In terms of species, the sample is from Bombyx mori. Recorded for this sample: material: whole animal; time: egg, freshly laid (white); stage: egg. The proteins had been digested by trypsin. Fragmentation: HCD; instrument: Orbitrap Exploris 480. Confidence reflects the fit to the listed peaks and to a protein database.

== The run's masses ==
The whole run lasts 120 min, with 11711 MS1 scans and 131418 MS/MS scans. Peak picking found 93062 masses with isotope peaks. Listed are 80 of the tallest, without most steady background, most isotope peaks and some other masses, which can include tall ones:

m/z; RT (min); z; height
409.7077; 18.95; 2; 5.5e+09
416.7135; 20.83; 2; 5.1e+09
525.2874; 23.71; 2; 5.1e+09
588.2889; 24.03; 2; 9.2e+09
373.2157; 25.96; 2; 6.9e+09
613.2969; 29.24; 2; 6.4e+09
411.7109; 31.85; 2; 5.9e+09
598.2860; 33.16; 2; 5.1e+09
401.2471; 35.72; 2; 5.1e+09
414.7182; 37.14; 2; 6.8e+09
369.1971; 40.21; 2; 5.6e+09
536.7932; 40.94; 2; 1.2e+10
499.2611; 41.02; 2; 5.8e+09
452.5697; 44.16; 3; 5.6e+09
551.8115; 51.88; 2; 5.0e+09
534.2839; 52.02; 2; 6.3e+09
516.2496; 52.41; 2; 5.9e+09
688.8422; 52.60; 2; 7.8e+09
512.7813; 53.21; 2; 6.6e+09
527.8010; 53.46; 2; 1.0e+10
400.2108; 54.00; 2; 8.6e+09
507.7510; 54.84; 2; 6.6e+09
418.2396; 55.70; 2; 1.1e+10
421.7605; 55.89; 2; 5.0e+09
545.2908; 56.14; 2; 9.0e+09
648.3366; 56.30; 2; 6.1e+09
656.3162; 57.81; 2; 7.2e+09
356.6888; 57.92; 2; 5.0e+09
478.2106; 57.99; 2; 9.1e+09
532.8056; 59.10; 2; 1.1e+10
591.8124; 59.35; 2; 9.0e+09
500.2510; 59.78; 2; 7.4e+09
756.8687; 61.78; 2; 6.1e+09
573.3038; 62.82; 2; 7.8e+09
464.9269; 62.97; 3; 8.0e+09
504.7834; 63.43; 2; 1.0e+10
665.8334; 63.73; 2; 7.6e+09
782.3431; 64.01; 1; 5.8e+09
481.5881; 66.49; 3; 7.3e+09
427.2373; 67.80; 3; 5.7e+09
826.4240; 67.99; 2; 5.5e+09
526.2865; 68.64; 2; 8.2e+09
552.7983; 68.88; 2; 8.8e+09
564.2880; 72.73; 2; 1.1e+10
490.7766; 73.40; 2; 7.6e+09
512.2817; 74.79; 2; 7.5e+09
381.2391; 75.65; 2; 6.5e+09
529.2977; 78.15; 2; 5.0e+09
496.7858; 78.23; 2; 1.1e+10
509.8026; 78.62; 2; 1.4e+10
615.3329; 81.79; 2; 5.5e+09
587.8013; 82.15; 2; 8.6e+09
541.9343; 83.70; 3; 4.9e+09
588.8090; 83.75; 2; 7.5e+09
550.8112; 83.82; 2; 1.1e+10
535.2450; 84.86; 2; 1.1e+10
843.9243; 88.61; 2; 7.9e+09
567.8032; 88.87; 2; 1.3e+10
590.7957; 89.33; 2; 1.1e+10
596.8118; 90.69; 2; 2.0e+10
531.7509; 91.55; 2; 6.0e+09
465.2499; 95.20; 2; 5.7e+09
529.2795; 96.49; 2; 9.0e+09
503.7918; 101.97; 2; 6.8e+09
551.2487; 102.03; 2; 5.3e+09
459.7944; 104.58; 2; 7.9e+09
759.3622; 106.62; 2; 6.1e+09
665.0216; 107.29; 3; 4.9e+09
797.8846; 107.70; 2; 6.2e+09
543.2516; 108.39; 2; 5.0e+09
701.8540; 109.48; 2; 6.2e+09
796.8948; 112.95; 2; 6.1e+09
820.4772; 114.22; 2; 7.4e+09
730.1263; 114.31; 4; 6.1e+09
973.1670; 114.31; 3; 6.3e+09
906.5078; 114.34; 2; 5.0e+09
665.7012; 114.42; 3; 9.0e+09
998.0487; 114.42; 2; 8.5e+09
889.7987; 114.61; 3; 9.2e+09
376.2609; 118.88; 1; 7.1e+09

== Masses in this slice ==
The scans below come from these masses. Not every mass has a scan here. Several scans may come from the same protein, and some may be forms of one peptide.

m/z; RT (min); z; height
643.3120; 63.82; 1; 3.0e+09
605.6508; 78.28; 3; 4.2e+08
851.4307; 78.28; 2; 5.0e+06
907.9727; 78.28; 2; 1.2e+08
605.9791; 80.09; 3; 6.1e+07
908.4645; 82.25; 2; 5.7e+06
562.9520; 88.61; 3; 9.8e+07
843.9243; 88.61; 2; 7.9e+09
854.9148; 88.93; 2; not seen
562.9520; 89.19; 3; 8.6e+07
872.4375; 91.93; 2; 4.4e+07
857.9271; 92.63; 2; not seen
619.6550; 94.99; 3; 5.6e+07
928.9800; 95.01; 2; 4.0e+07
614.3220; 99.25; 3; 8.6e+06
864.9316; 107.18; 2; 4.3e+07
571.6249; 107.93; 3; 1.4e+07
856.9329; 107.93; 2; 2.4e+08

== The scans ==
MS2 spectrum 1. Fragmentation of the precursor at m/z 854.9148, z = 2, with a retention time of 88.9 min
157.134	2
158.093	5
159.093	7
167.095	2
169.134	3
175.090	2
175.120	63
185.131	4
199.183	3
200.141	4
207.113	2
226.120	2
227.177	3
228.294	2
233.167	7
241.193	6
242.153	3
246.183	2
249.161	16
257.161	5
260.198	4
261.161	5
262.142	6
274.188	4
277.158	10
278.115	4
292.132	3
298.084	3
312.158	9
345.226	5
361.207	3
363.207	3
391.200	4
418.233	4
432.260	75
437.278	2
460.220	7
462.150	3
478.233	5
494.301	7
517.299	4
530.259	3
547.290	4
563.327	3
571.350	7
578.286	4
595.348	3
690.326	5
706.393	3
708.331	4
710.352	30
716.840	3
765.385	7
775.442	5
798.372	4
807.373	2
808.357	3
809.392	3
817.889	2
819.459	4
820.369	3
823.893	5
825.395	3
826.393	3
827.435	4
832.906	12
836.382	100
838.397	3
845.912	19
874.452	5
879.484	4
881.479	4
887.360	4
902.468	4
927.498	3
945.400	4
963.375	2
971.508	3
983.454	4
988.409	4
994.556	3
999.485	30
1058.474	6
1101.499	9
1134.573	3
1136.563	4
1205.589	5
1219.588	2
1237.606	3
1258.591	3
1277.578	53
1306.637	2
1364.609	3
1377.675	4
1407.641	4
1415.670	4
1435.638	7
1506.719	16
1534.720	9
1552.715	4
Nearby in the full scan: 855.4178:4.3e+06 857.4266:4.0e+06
Marked peaks: no assignments
Likeliest peptide: unassigned

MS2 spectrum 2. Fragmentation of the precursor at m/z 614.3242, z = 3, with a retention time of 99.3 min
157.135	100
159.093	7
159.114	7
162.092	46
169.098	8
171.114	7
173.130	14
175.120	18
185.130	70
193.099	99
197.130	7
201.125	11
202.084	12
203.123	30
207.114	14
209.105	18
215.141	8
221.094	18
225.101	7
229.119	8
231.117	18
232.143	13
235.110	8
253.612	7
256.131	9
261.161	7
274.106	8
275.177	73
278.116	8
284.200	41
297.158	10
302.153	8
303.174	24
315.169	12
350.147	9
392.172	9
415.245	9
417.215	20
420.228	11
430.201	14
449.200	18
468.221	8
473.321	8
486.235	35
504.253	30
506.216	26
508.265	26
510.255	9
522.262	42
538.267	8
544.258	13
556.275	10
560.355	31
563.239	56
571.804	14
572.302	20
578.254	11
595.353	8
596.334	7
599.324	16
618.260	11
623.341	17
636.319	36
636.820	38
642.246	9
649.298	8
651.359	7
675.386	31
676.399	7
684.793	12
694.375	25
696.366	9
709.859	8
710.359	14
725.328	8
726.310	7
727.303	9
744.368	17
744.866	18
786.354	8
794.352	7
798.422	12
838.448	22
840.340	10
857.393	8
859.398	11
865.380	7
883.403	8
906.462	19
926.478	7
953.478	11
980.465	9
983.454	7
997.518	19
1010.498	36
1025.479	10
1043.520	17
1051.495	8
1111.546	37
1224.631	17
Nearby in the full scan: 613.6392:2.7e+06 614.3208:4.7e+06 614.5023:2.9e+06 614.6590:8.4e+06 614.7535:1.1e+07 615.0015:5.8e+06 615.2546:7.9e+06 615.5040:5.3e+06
Marked peaks:
473.321  y(4)
560.355  y(5) +S
675.386  y(6) +D
838.448  y(7) +Y
953.478  y(8) +D
1010.498  y(9) +G
1111.546  y(10) +T
556.275  y(10)(2+)
1224.631  y(11) +L
303.174  b(2) +[Delta:H(2)C(2)]-LY
417.215  b(3) +N
504.253  b(4) +S
486.235  b(4)-H2O
599.324  b(5)-H2O
275.177  a(2)
274.106  internal TGD
297.158  internal NSI-H2O
315.169  internal NSI
Likeliest peptide: [Delta:H(2)C(2)]-LYNSILTGDYDSAVRK 90%
Source protein: Low molecular mass lipoprotein PBMHP-12 (P09335)

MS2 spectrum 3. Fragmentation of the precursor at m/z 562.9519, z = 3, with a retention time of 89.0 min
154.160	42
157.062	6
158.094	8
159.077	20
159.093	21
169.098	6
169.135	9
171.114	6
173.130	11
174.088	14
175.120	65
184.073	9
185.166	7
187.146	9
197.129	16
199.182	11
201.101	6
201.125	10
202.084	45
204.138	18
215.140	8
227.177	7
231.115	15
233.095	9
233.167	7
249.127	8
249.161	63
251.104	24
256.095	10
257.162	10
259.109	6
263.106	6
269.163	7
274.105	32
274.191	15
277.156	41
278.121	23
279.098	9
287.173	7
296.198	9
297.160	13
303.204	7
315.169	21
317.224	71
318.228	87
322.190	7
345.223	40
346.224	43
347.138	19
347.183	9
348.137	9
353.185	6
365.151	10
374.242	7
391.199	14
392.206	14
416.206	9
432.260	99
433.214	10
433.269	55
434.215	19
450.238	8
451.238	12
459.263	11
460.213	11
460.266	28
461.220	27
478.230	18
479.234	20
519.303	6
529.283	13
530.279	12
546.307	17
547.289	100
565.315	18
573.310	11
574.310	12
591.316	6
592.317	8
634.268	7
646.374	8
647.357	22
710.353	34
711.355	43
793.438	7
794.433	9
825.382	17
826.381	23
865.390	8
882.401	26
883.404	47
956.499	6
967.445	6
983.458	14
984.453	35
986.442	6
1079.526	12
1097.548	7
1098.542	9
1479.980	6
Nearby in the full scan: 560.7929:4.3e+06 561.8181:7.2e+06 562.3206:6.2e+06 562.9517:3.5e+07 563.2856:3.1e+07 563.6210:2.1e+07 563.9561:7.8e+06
Marked peaks:
175.120  y(1) +R
274.191  y(2) +V
345.223  y(3) +A
432.260  y(4) +S
547.289  y(5) +D
710.353  y(6) +Y
825.382  y(7) +D
882.401  y(8) +G
983.458  y(9) +T
277.156  b(2) +LY
391.199  b(3) +N
478.230  b(4) +S
591.316  b(5) +I
158.094  y(1)-NH3
257.162  y(2)-NH3
529.283  y(5)-H2O
865.390  y(8)-NH3
1079.526  y(10)-NH3
460.213  b(4)-H2O
573.310  b(5)-H2O
249.161  a(2)
450.238  a(4)
256.095  internal TGD-H2O
274.105  internal TGD
297.160  internal NSI-H2O
315.169  internal NSI
347.138  internal YNS-H2O
365.151  internal YNS
Likeliest peptide: LYNSILTGDYDSAVR 99%
Source protein: Low molecular mass lipoprotein PBMHP-12 (P09335) (or a close relative)

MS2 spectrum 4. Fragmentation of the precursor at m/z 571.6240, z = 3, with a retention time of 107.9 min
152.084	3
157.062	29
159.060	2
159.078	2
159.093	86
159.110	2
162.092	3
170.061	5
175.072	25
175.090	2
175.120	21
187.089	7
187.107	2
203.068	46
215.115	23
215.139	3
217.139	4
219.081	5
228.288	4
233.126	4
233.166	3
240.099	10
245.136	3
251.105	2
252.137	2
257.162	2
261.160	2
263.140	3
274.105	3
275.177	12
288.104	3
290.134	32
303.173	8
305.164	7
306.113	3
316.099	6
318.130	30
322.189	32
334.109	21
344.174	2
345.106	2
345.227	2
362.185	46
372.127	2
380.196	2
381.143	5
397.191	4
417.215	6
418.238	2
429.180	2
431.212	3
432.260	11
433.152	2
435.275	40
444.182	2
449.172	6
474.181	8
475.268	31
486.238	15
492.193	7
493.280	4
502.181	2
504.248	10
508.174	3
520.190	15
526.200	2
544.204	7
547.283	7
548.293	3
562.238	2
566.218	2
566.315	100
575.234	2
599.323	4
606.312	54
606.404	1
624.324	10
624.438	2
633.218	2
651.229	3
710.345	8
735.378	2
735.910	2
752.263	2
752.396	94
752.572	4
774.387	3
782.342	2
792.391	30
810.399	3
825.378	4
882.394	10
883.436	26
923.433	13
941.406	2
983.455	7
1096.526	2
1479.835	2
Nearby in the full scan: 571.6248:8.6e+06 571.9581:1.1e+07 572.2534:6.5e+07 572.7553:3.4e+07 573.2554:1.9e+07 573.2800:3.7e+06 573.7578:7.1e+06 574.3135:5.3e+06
Marked peaks:
175.120  y(1) +R
345.227  y(3) +AV
432.260  y(4) +S
547.283  y(5) +D
710.345  y(6) +Y
825.378  y(7) +D
882.394  y(8) +G
983.455  y(9) +T
1096.526  y(10) +L
303.173  b(2) +[Delta:H(2)C(2)]-LY
417.215  b(3) +N
504.248  b(4) +S
257.162  y(2)-NH3
486.238  b(4)-H2O
599.323  b(5)-H2O
275.177  a(2)
Likeliest peptide: [Delta:H(2)C(2)]-LYNSILTGDYDSAVR 40%
Source protein: Low molecular mass lipoprotein PBMHP-12 (P09335) (or a close relative), if the peptide is right

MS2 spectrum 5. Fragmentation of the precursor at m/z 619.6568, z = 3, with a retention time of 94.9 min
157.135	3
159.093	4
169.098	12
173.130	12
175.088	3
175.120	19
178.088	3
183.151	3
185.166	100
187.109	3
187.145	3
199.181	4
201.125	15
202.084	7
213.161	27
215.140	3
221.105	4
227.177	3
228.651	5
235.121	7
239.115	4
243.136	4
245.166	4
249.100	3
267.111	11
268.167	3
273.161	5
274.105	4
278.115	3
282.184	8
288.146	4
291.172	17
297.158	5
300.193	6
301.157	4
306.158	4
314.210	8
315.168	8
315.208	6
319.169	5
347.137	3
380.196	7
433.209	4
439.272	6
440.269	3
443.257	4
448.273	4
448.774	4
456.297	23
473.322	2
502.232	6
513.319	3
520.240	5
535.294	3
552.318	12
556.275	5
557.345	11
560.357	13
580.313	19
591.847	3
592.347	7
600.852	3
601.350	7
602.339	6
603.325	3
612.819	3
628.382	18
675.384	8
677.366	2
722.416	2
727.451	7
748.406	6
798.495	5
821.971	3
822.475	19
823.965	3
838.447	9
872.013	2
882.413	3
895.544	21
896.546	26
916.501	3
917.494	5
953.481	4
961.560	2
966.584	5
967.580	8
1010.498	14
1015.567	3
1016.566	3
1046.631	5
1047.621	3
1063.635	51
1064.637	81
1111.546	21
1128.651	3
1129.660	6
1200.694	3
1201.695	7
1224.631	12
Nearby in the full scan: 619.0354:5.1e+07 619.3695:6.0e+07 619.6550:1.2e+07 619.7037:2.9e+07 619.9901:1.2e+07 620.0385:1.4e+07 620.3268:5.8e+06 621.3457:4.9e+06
Compared with scan 2, the neutral mass is about 16.00 Da heavier. The peaks in common include that scan's y(5), y(6), y(7), y(8), y(9), y(10), y(10)(2+) and y(11). Moved by the same mass: that scan's b(2) to 319.169, b(3) to 433.209, b(4) to 520.240.
Marked peaks:
473.322  y(4)
560.357  y(5) +S
675.384  y(6) +D
838.447  y(7) +Y
953.481  y(8) +D
1010.498  y(9) +G
1111.546  y(10) +T
556.275  y(10)(2+)
1224.631  y(11) +L
612.819  y(11)(2+)
319.169  b(2) +[Acetyl]-LY
433.209  b(3) +N
520.240  b(4) +S
456.297  y(4)-NH3
228.651  y(4)-NH3(2+)
301.157  b(2)-H2O
502.232  b(4)-H2O
291.172  a(2)
Likeliest peptide: [Acetyl]-LYNSILTGDYDSAVRK 85%
Source protein: Low molecular mass lipoprotein PBMHP-12 (P09335)

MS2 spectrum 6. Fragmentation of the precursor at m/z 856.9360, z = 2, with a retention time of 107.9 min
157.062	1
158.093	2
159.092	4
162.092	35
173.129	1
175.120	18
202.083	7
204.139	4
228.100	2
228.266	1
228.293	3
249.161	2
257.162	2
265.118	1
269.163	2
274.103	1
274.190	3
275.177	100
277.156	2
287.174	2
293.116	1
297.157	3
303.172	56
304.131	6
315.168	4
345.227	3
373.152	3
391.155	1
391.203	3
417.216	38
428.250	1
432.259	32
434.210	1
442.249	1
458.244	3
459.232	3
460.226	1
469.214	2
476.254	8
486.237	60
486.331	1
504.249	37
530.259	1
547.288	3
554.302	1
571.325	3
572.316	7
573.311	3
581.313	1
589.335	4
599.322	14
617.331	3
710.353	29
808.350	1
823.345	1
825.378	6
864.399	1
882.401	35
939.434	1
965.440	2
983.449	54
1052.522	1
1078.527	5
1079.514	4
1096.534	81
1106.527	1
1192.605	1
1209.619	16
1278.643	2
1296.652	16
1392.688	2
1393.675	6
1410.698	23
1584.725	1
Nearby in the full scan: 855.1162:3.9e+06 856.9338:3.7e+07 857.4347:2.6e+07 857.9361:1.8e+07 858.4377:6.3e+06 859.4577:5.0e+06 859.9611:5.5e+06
Against scan 3, this peptide measures about 26.02 Da heavier. Recurring here: that scan's y(2), y(3), y(4), y(5), y(6), y(7), y(8) and y(9). Moved by the same mass: scan 3's b(2) to 303.172, b(3) to 417.216, b(4) to 504.249, b(5) to 617.331.
Marked peaks:
175.120  y(1) +R
274.190  y(2) +V
345.227  y(3) +A
432.259  y(4) +S
547.288  y(5) +D
710.353  y(6) +Y
825.378  y(7) +D
882.401  y(8) +G
983.449  y(9) +T
1096.534  y(10) +L
1209.619  y(11) +I
1296.652  y(12) +S
1410.698  y(13) +N
303.172  b(2) +[Delta:H(2)C(2)]-LY
417.216  b(3) +N
504.249  b(4) +S
617.331  b(5) +I
158.093  y(1)-NH3
257.162  y(2)-NH3
530.259  y(5)-NH3
808.350  y(7)-NH3
965.440  y(9)-H2O
1078.527  y(10)-H2O
1079.514  y(10)-NH3
1278.643  y(12)-H2O
1392.688  y(13)-H2O
1393.675  y(13)-NH3
486.237  b(4)-H2O
599.322  b(5)-H2O
275.177  a(2)
476.254  a(4)
589.335  a(5)
202.083  internal NS
274.103  internal TGD
297.157  internal NSI-H2O
315.168  internal NSI
428.250  internal NSIL
Likeliest peptide: [Delta:H(2)C(2)]-LYNSILTGDYDSAVR 90%
Source protein: Low molecular mass lipoprotein PBMHP-12 (P09335) (or a close relative)

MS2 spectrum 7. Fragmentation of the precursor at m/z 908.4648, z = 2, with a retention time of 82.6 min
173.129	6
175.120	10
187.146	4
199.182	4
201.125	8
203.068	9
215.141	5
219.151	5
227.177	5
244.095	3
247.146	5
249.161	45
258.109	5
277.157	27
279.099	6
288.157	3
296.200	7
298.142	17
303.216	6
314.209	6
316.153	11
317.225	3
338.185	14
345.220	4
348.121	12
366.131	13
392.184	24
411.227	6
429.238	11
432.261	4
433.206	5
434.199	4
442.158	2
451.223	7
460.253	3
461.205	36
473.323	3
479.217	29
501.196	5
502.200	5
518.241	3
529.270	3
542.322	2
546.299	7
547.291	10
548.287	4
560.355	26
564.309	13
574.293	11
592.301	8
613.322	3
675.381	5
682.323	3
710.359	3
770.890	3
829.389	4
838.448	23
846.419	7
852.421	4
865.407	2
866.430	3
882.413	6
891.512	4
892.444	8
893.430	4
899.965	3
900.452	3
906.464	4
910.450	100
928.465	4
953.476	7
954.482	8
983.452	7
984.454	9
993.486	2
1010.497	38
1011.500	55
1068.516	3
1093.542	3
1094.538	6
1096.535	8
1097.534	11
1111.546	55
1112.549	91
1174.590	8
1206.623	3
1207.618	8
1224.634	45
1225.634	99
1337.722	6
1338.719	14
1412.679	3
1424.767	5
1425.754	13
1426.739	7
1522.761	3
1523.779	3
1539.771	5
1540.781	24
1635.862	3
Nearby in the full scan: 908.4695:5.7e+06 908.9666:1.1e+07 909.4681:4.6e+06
Against scan 2, the neutral mass is about 25.04 Da lighter. Recurring here: that scan's y(4), y(5), y(6), y(7), y(8), y(9), y(10) and y(11). Moved by the same mass: that scan's b(3) to 392.184, b(4) to 479.217.
Marked peaks:
303.216  y(2) +RK
473.323  y(4) +AV
560.355  y(5) +S
675.381  y(6) +D
838.448  y(7) +Y
953.476  y(8) +D
1010.497  y(9) +G
1111.546  y(10) +T
1224.634  y(11) +L
1337.722  y(12) +I
1539.771  y(14) +N[Deamidated]S
277.157  b(2) +LY
392.184  b(3) +N[Deamidated]
479.217  b(4) +S
592.301  b(5) +I
1093.542  y(10)-H2O
1206.623  y(11)-H2O
1522.761  y(14)-NH3
461.205  b(4)-H2O
574.293  b(5)-H2O
249.161  a(2)
451.223  a(4)
564.309  a(5)
296.200  internal SIL-H2O
298.142  internal N[Deamidated]SI-H2O
314.209  internal SIL
316.153  internal N[Deamidated]SI
348.121  internal YN[Deamidated]S-H2O
366.131  internal YN[Deamidated]S
429.238  internal N[Deamidated]SIL
954.482  y(8) M+1
Likeliest peptide: LYN[Deamidated]SILTGDYDSAVRK 99%
Source protein: Low molecular mass lipoprotein PBMHP-12 (P09335)

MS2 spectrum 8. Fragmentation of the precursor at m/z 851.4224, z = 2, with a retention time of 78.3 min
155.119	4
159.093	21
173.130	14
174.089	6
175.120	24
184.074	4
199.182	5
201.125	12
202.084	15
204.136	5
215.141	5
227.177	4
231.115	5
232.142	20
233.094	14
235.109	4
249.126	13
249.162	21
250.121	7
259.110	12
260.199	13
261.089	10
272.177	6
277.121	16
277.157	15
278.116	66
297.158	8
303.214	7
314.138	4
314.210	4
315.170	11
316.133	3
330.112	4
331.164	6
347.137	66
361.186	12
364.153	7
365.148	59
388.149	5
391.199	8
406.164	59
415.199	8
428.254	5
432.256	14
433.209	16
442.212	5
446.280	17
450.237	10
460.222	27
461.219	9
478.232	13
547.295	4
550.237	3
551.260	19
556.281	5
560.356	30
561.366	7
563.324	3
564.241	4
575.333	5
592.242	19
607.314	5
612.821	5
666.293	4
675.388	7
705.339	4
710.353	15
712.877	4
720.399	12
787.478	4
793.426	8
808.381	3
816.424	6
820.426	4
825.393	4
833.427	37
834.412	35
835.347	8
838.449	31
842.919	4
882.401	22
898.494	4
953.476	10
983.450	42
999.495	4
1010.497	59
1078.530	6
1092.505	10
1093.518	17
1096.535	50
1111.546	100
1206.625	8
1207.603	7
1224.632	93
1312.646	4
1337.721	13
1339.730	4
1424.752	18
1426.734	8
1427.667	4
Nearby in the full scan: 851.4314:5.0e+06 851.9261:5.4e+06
Compared with scan 7, this peptide measures about 114.08 Da lighter. The peaks in common include that scan's y(5), y(6), y(7), y(8), y(9), y(10), y(11) and y(12).
Marked peaks:
303.214  y(2) +RK
560.356  y(5) +SAV
675.388  y(6) +D
838.449  y(7) +Y
953.476  y(8) +D
1010.497  y(9) +G
1111.546  y(10) +T
556.281  y(10)(2+)
1224.632  y(11) +L
612.821  y(11)(2+)
1337.721  y(12) +I
1424.752  y(13) +S
712.877  y(13)(2+)
278.116  b(2) +YN
365.148  b(3) +S
478.232  b(4) +I
1206.625  y(11)-H2O
1207.603  y(11)-NH3
261.089  b(2)-NH3
347.137  b(3)-H2O
460.222  b(4)-H2O
250.121  a(2)
450.237  a(4)
842.919  precursor-NH3(2+)
173.130  internal SI-CO
174.089  internal NS-CO
184.074  internal NS-H2O
199.182  internal IL-CO
201.125  internal SI
202.084  internal NS
215.141  internal LT
227.177  internal IL
297.158  internal NSI-H2O
314.210  internal SIL
315.170  internal NSI
428.254  internal NSIL
Likeliest peptide: YNSILTGDYDSAVRK 90%
Source protein: Low molecular mass lipoprotein PBMHP-12 (P09335)

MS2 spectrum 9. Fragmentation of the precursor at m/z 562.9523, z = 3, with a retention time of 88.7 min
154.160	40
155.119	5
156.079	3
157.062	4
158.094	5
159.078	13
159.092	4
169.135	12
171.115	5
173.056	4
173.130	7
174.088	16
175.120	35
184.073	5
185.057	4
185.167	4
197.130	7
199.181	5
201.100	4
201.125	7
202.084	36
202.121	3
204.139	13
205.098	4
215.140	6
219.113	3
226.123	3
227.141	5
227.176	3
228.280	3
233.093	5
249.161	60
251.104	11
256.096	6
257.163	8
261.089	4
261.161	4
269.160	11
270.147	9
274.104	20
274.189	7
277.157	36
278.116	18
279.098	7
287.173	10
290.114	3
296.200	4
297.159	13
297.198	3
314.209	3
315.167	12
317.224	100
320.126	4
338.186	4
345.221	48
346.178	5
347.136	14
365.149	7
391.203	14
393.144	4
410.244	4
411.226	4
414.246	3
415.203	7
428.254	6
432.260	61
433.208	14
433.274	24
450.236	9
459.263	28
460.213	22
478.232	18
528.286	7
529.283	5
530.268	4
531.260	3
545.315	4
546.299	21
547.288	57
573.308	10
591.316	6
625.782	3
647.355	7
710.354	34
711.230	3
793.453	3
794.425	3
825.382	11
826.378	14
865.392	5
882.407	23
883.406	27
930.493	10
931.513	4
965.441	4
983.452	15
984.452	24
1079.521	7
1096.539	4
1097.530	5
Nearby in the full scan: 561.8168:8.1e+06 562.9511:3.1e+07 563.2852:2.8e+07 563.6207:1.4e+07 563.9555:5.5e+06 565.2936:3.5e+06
Same precursor as scan 3 and at about the same time. Shared peaks include that scan's y(1), y(2), y(4), y(5), y(6), y(7), y(8) and y(9).
Marked peaks:
175.120  y(1) +R
274.189  y(2) +V
432.260  y(4) +SA
547.288  y(5) +D
710.354  y(6) +Y
825.382  y(7) +D
882.407  y(8) +G
983.452  y(9) +T
1096.539  y(10) +L
277.157  b(2) +LY
391.203  b(3) +N
478.232  b(4) +S
591.316  b(5) +I
158.094  y(1)-NH3
257.163  y(2)-NH3
414.246  y(4)-H2O
529.283  y(5)-H2O
530.268  y(5)-NH3
965.441  y(9)-H2O
1079.521  y(10)-NH3
573.308  b(5)-H2O
249.161  a(2)
450.236  a(4)
256.096  internal TGD-H2O
274.104  internal TGD
296.200  internal SIL-H2O
297.159  internal NSI-H2O
314.209  internal SIL
315.167  internal NSI
347.136  internal YNS-H2O
365.149  internal YNS
428.254  internal NSIL
Likeliest peptide: LYNSILTGDYDSAVR 99%
Source protein: Low molecular mass lipoprotein PBMHP-12 (P09335) (or a close relative)

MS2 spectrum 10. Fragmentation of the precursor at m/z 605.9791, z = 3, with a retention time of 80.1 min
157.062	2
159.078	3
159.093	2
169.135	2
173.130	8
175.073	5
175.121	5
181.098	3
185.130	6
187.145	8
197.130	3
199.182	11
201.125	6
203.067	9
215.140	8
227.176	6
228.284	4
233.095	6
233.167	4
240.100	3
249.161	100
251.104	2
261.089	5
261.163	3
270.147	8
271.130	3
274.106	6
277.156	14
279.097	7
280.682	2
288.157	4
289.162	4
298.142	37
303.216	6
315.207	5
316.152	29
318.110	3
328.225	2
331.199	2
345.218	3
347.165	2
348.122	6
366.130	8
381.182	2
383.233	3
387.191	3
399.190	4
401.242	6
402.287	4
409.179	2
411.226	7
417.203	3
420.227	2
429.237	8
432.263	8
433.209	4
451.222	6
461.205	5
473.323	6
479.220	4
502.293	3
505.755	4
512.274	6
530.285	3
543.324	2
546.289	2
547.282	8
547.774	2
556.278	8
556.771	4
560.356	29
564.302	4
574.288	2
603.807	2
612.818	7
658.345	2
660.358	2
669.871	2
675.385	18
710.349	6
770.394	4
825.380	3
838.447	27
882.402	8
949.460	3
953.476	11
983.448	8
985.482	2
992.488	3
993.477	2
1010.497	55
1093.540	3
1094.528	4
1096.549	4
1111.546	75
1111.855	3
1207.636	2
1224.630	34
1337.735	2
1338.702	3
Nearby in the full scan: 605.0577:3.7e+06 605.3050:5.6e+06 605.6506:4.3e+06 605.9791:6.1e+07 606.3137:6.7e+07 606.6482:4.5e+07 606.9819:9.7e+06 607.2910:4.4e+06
The same neutral mass as scan 7, at another charge, but 2 min earlier. Recurring here: that scan's y(4), y(5), y(6), y(7), y(8), y(9), y(10) and y(11).
Marked peaks:
303.216  y(2) +RK
402.287  y(3) +V
473.323  y(4) +A
560.356  y(5) +S
280.682  y(5)(2+)
675.385  y(6) +D
838.447  y(7) +Y
953.476  y(8) +D
1010.497  y(9) +G
505.755  y(9)(2+)
1111.546  y(10) +T
556.278  y(10)(2+)
1224.630  y(11) +L
612.818  y(11)(2+)
770.394  y(14)(2+) +N[Deamidated]SI
277.156  b(2) +LY
479.220  b(4) +N[Deamidated]S
543.324  y(5)-NH3
992.488  y(9)-H2O
993.477  y(9)-NH3
1093.540  y(10)-H2O
1094.528  y(10)-NH3
660.358  y(12)-H2O(2+)
461.205  b(4)-H2O
574.288  b(5)-H2O
249.161  a(2)
451.222  a(4)
159.078  internal TG
173.130  internal SI-CO
175.073  internal N[Deamidated]S-CO
187.145  internal LT-CO
197.130  internal LT-H2O
199.182  internal IL-CO
201.125  internal SI
203.067  internal N[Deamidated]S
215.140  internal LT
227.176  internal IL
251.104  internal YN[Deamidated]-CO
274.106  internal TGD
279.097  internal YN[Deamidated]
298.142  internal N[Deamidated]SI-H2O
316.152  internal N[Deamidated]SI
328.225  internal ILT
348.122  internal YN[Deamidated]S-H2O
366.130  internal YN[Deamidated]S
387.191  internal LTGD
429.237  internal N[Deamidated]SIL
Likeliest peptide: LYN[Deamidated]SILTGDYDSAVRK 95%
Source protein: Low molecular mass lipoprotein PBMHP-12 (P09335)

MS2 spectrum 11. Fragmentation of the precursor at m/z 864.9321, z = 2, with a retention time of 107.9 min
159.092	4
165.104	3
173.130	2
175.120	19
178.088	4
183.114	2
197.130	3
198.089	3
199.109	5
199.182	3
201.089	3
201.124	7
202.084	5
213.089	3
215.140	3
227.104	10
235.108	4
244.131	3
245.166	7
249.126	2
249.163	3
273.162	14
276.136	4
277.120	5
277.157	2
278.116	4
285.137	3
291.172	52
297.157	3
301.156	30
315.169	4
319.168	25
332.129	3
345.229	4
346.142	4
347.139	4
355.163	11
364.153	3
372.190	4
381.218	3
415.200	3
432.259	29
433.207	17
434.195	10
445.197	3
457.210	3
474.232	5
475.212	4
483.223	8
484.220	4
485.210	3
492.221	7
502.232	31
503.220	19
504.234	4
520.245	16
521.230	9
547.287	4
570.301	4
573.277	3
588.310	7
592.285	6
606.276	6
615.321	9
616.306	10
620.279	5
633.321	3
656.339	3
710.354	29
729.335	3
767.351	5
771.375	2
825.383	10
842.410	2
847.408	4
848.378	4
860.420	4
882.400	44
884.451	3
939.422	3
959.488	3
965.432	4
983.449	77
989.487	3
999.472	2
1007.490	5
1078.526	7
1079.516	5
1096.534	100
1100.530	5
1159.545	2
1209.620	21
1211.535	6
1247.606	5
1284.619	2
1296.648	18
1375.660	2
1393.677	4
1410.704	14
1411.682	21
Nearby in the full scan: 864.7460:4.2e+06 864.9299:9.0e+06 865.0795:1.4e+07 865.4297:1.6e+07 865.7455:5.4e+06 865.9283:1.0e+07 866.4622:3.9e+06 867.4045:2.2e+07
Relative to scan 9, this peptide measures about 42.01 Da heavier. The peaks in common include that scan's y(1), y(4), y(5), y(6), y(7), y(8), y(9) and y(10). Moved by the same mass: that scan's b(2) to 319.168, b(3) to 433.207, b(4) to 520.245, b(5) to 633.321.
Marked peaks:
175.120  y(1) +R
345.229  y(3) +AV
432.259  y(4) +S
547.287  y(5) +D
710.354  y(6) +Y
825.383  y(7) +D
882.400  y(8) +G
983.449  y(9) +T
1096.534  y(10) +L
1209.620  y(11) +I
1296.648  y(12) +S
1410.704  y(13) +N
319.168  b(2) +[Acetyl]-LY
433.207  b(3) +N
520.245  b(4) +S
633.321  b(5) +I
965.432  y(9)-H2O
483.223  y(9)-H2O(2+)
1078.526  y(10)-H2O
1079.516  y(10)-NH3
1393.677  y(13)-NH3
301.156  b(2)-H2O
415.200  b(3)-H2O
502.232  b(4)-H2O
503.220  b(4)-NH3
615.321  b(5)-H2O
616.306  b(5)-NH3
291.172  a(2)
173.130  internal SI-CO
183.114  internal SI-H2O
197.130  internal LT-H2O
201.124  internal SI
202.084  internal NS
215.140  internal LT
278.116  internal YN
297.157  internal NSI-H2O
315.169  internal NSI
Likeliest peptide: [Acetyl]-LYNSILTGDYDSAVR 70%
Source protein: Low molecular mass lipoprotein PBMHP-12 (P09335) (or a close relative), if the peptide is right

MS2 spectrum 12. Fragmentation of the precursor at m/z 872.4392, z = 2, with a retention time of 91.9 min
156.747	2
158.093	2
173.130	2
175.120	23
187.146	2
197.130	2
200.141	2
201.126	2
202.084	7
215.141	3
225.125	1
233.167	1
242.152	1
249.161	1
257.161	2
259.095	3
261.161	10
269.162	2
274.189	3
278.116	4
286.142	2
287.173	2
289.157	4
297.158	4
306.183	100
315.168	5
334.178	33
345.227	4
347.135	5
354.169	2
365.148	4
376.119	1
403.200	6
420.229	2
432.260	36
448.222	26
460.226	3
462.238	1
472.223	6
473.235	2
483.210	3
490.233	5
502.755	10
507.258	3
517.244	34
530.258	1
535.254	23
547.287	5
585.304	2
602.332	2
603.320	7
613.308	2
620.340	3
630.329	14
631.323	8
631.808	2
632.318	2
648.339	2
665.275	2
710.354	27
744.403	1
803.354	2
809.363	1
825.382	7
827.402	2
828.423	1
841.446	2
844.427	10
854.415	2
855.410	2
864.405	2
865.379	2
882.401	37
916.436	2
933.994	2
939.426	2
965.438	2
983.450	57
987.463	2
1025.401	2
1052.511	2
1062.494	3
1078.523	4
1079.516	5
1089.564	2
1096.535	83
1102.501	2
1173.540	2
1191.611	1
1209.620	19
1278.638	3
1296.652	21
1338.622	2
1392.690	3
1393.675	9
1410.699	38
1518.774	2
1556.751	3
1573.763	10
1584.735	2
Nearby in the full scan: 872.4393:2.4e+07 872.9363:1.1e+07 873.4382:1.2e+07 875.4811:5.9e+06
Relative to scan 9, the neutral mass is about 57.03 Da heavier. Recurring here: scan 9's y(2), y(4), y(5), y(6), y(7), y(8), y(9) and y(10). Moved by the same mass: scan 9's b(2) to 334.178, b(3) to 448.222, b(4) to 535.254, b(5) to 648.339.
Marked peaks:
175.120  y(1) +R
274.189  y(2) +V
345.227  y(3) +A
432.260  y(4) +S
547.287  y(5) +D
710.354  y(6) +Y
825.382  y(7) +D
882.401  y(8) +G
983.450  y(9) +T
1096.535  y(10) +L
1209.620  y(11) +I
1296.652  y(12) +S
1410.699  y(13) +N
1573.763  y(14) +Y
334.178  b(2) +[Carbamidomethyl]-LY
448.222  b(3) +N
535.254  b(4) +S
648.339  b(5) +I
158.093  y(1)-NH3
257.161  y(2)-NH3
530.258  y(5)-NH3
865.379  y(8)-NH3
965.438  y(9)-H2O
1078.523  y(10)-H2O
1079.516  y(10)-NH3
1191.611  y(11)-H2O
1278.638  y(12)-H2O
1392.690  y(13)-H2O
1393.675  y(13)-NH3
517.244  b(4)-H2O
630.329  b(5)-H2O
744.403  b(6)-NH3
306.183  a(2)
420.229  a(3)
507.258  a(4)
620.340  a(5)
173.130  internal SI-CO
187.146  internal LT-CO
197.130  internal LT-H2O
201.126  internal SI
202.084  internal NS
215.141  internal LT
278.116  internal YN
297.158  internal NSI-H2O
315.168  internal NSI
347.135  internal YNS-H2O
365.148  internal YNS
Likeliest peptide: [Carbamidomethyl]-LYNSILTGDYDSAVR 75%
Source protein: Low molecular mass lipoprotein PBMHP-12 (P09335) (or a close relative), if the peptide is right

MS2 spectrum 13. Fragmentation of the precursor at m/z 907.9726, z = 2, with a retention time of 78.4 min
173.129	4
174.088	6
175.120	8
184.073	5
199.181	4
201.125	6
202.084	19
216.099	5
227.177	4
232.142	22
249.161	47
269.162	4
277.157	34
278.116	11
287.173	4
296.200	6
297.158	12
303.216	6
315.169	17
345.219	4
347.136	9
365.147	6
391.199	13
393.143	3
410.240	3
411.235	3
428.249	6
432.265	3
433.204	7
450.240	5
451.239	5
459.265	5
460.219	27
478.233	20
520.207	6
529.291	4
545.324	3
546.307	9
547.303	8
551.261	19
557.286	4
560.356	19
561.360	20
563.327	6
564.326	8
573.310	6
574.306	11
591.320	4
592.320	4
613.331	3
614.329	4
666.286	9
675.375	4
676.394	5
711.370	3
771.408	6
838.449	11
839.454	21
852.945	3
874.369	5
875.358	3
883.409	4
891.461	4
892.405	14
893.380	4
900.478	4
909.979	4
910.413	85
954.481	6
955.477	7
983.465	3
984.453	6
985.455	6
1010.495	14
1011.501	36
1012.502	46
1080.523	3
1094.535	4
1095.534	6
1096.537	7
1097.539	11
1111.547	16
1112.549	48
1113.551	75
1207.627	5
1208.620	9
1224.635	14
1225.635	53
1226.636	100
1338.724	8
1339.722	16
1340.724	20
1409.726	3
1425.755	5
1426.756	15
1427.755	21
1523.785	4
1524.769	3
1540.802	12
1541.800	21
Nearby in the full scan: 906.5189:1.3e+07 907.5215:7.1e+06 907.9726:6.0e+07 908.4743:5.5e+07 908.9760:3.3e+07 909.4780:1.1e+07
Compared with scan 7, this peptide measures about 0.98 Da lighter. Shared peaks include that scan's b(2), y(2), y(5), y(7), y(9), y(10) and y(11). Shifted by that mass: scan 7's b(3) to 391.199, b(4) to 478.233, b(5) to 591.320.
Marked peaks:
303.216  y(2) +RK
560.356  y(5) +SAV
838.449  y(7) +YD
1010.495  y(9) +GD
1111.547  y(10) +T
1224.635  y(11) +L
277.157  b(2) +LY
391.199  b(3) +N
478.233  b(4) +S
591.320  b(5) +I
460.219  b(4)-H2O
573.310  b(5)-H2O
249.161  a(2)
450.240  a(4)
563.327  a(5)
Likeliest peptide: LYNSILTGDYDSAVRK 99%
Source protein: Low molecular mass lipoprotein PBMHP-12 (P09335)

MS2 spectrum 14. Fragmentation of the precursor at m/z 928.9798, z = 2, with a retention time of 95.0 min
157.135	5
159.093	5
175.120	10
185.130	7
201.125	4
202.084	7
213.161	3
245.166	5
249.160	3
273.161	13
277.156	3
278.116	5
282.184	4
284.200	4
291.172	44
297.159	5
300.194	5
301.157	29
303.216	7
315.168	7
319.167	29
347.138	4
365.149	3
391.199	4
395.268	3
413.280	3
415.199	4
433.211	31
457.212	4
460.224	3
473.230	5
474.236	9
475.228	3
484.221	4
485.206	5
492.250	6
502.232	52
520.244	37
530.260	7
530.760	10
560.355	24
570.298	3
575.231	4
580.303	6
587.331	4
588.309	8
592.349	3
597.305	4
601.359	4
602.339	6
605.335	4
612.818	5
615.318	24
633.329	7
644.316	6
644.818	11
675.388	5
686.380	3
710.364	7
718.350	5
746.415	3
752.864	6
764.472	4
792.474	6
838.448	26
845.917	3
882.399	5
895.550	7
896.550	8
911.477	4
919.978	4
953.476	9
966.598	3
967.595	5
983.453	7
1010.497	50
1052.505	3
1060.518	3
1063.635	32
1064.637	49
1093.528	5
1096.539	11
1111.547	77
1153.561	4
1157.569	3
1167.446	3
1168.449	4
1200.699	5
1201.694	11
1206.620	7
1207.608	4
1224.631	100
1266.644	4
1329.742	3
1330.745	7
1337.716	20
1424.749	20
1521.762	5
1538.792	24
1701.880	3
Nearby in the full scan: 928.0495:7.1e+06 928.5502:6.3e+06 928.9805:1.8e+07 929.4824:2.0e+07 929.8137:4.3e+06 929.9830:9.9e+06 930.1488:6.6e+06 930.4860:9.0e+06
Same neutral mass as scan 5, in a different charge state and at about the same time. Recurring here: scan 5's y(5), y(6), y(7), y(8), y(9), y(10), y(11) and y(11)(2+).
Marked peaks:
303.216  y(2) +RK
560.355  y(5) +SAV
675.388  y(6) +D
838.448  y(7) +Y
953.476  y(8) +D
1010.497  y(9) +G
1111.547  y(10) +T
1224.631  y(11) +L
612.818  y(11)(2+)
1337.716  y(12) +I
1424.749  y(13) +S
1538.792  y(14) +N
319.167  b(2) +[Acetyl]-LY
433.211  b(3) +N
520.244  b(4) +S
633.329  b(5) +I
746.415  b(6) +L
1093.528  y(10)-H2O
1206.620  y(11)-H2O
1207.608  y(11)-NH3
1521.762  y(14)-NH3
301.157  b(2)-H2O
415.199  b(3)-H2O
502.232  b(4)-H2O
615.318  b(5)-H2O
291.172  a(2)
492.250  a(4)
605.335  a(5)
919.978  precursor-H2O(2+)
201.125  internal SI
202.084  internal NS
278.116  internal YN
297.159  internal NSI-H2O
315.168  internal NSI
347.138  internal YNS-H2O
365.149  internal YNS
Likeliest peptide: [Acetyl]-LYNSILTGDYDSAVRK 90%
Source protein: Low molecular mass lipoprotein PBMHP-12 (P09335)

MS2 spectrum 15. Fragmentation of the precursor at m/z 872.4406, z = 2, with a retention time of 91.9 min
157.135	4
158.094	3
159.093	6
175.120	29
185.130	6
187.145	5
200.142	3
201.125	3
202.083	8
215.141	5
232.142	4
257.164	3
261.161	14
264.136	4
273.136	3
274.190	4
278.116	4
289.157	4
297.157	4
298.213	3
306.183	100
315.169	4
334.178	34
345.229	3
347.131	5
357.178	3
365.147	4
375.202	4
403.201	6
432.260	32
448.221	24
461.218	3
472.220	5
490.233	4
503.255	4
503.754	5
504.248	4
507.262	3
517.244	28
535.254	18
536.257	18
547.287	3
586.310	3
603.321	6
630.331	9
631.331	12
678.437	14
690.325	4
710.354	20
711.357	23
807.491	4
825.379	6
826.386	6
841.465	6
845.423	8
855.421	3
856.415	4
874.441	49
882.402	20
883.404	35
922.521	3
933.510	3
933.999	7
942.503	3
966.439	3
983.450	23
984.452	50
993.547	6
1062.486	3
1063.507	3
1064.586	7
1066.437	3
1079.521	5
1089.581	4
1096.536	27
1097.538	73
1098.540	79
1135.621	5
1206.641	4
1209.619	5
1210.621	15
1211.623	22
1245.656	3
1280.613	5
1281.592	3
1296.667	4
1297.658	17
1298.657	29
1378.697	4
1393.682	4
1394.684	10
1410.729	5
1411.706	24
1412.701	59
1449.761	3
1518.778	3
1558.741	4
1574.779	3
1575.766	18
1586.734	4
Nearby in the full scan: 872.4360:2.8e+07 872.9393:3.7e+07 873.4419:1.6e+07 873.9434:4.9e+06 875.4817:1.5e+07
Relative to scan 9, this peptide measures about 57.03 Da heavier. Shared peaks include scan 9's y(2), y(4), y(5), y(6), y(7), y(8), y(9) and y(10). Shifted by that mass: scan 9's b(4) to 535.254.
Marked peaks:
175.120  y(1) +R
274.190  y(2) +V
345.229  y(3) +A
432.260  y(4) +S
547.287  y(5) +D
710.354  y(6) +Y
825.379  y(7) +D
882.402  y(8) +G
983.450  y(9) +T
1096.536  y(10) +L
1209.619  y(11) +I
334.178  b(2) +[Carbamidomethyl]-LY
448.221  b(3) +N
535.254  b(4) +S
158.094  y(1)-NH3
257.164  y(2)-NH3
1393.682  y(13)-NH3
517.244  b(4)-H2O
630.331  b(5)-H2O
306.183  a(2)
507.262  a(4)
297.157  internal NSI-H2O
315.169  internal NSI
365.147  internal YNS
826.386  y(7) M+1
Likeliest peptide: [Carbamidomethyl]-LYNSILTGDYDSAVR 75%
Source protein: Low molecular mass lipoprotein PBMHP-12 (P09335) (or a close relative), if the peptide is right

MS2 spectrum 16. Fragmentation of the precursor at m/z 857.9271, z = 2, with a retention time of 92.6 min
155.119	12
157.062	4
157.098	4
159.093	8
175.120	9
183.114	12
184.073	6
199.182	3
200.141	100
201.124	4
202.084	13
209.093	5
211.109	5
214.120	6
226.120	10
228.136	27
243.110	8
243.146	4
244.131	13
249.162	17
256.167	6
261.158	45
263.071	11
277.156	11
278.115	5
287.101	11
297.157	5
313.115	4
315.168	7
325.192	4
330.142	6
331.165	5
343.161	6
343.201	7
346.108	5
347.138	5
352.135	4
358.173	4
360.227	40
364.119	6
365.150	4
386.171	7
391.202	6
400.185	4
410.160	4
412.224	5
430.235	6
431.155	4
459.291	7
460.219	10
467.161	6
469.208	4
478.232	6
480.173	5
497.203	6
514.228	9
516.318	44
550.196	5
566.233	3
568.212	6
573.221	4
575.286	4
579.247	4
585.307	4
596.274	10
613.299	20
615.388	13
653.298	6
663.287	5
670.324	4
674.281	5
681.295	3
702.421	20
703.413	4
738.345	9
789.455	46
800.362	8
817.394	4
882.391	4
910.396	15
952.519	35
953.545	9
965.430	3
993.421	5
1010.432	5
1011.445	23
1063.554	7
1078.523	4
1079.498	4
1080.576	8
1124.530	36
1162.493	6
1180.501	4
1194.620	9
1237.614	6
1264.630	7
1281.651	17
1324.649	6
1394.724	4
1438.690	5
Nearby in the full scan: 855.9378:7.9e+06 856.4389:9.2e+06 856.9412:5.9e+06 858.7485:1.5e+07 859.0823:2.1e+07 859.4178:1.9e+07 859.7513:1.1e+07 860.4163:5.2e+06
Compared with scan 9, the neutral mass is about 28.00 Da heavier. Shared peaks include scan 9's b(2), b(3), b(4) and y(1). Moved by the same mass: scan 9's y(5) to 575.286, y(6) to 738.345, y(8) to 910.396, y(9) to 1011.445, y(10) to 1124.530.
Marked peaks:
175.120  y(1) +R
575.286  y(5)
738.345  y(6) +Y
910.396  y(8) +GD
1011.445  y(9) +T
1124.530  y(10) +L
1237.614  y(11) +I
1324.649  y(12) +S
1438.690  y(13) +N
277.156  b(2) +LY
391.202  b(3) +N
478.232  b(4) +S
460.219  b(4)-H2O
249.162  a(2)
Likeliest peptide: LYNSILTGDYDS[Formyl]AVR 85%
Source protein: Low molecular mass lipoprotein PBMHP-12 (P09335) (or a close relative)

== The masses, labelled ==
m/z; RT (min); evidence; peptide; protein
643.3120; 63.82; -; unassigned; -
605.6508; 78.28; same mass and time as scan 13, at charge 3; LYNSILTGDYDSAVRK; Low molecular mass lipoprotein PBMHP-12 (P09335)
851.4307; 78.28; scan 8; YNSILTGDYDSAVRK; Low molecular mass lipoprotein PBMHP-12 (P09335)
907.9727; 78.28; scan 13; LYNSILTGDYDSAVRK; Low molecular mass lipoprotein PBMHP-12 (P09335)
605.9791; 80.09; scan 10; LYN[Deamidated]SILTGDYDSAVRK; Low molecular mass lipoprotein PBMHP-12 (P09335)
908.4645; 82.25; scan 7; LYN[Deamidated]SILTGDYDSAVRK; Low molecular mass lipoprotein PBMHP-12 (P09335)
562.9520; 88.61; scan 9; LYNSILTGDYDSAVR; Low molecular mass lipoprotein PBMHP-12 (P09335) (or a close relative)
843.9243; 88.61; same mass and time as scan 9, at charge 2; LYNSILTGDYDSAVR; Low molecular mass lipoprotein PBMHP-12 (P09335) (or a close relative)
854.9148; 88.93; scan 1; unassigned; -
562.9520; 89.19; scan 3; LYNSILTGDYDSAVR; Low molecular mass lipoprotein PBMHP-12 (P09335) (or a close relative)
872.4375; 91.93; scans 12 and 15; [Carbamidomethyl]-LYNSILTGDYDSAVR (uncertain); Low molecular mass lipoprotein PBMHP-12 (P09335) (or a close relative), if the peptide is right
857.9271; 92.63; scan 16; LYNSILTGDYDS[Formyl]AVR; Low molecular mass lipoprotein PBMHP-12 (P09335) (or a close relative)
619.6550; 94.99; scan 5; [Acetyl]-LYNSILTGDYDSAVRK; Low molecular mass lipoprotein PBMHP-12 (P09335)
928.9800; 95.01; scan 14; [Acetyl]-LYNSILTGDYDSAVRK; Low molecular mass lipoprotein PBMHP-12 (P09335)
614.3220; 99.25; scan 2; [Delta:H(2)C(2)]-LYNSILTGDYDSAVRK; Low molecular mass lipoprotein PBMHP-12 (P09335)
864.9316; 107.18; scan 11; [Acetyl]-LYNSILTGDYDSAVR (uncertain); Low molecular mass lipoprotein PBMHP-12 (P09335) (or a close relative), if the peptide is right
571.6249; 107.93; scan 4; [Delta:H(2)C(2)]-LYNSILTGDYDSAVR (only a guess); Low molecular mass lipoprotein PBMHP-12 (P09335) (or a close relative), if the peptide is right
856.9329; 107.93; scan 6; [Delta:H(2)C(2)]-LYNSILTGDYDSAVR; Low molecular mass lipoprotein PBMHP-12 (P09335) (or a close relative)

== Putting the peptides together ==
- Scans 2, 3, 5, 6, 7, 8, 9, 10, 13, 14 and 16: 3 peptides of Low molecular mass lipoprotein PBMHP-12 (P09335). These scans cover residues 37-52 of its 264 residues. 1 of the peptides could also come from a close relative. Scans 4, 11, 12 and 15 may belong here too.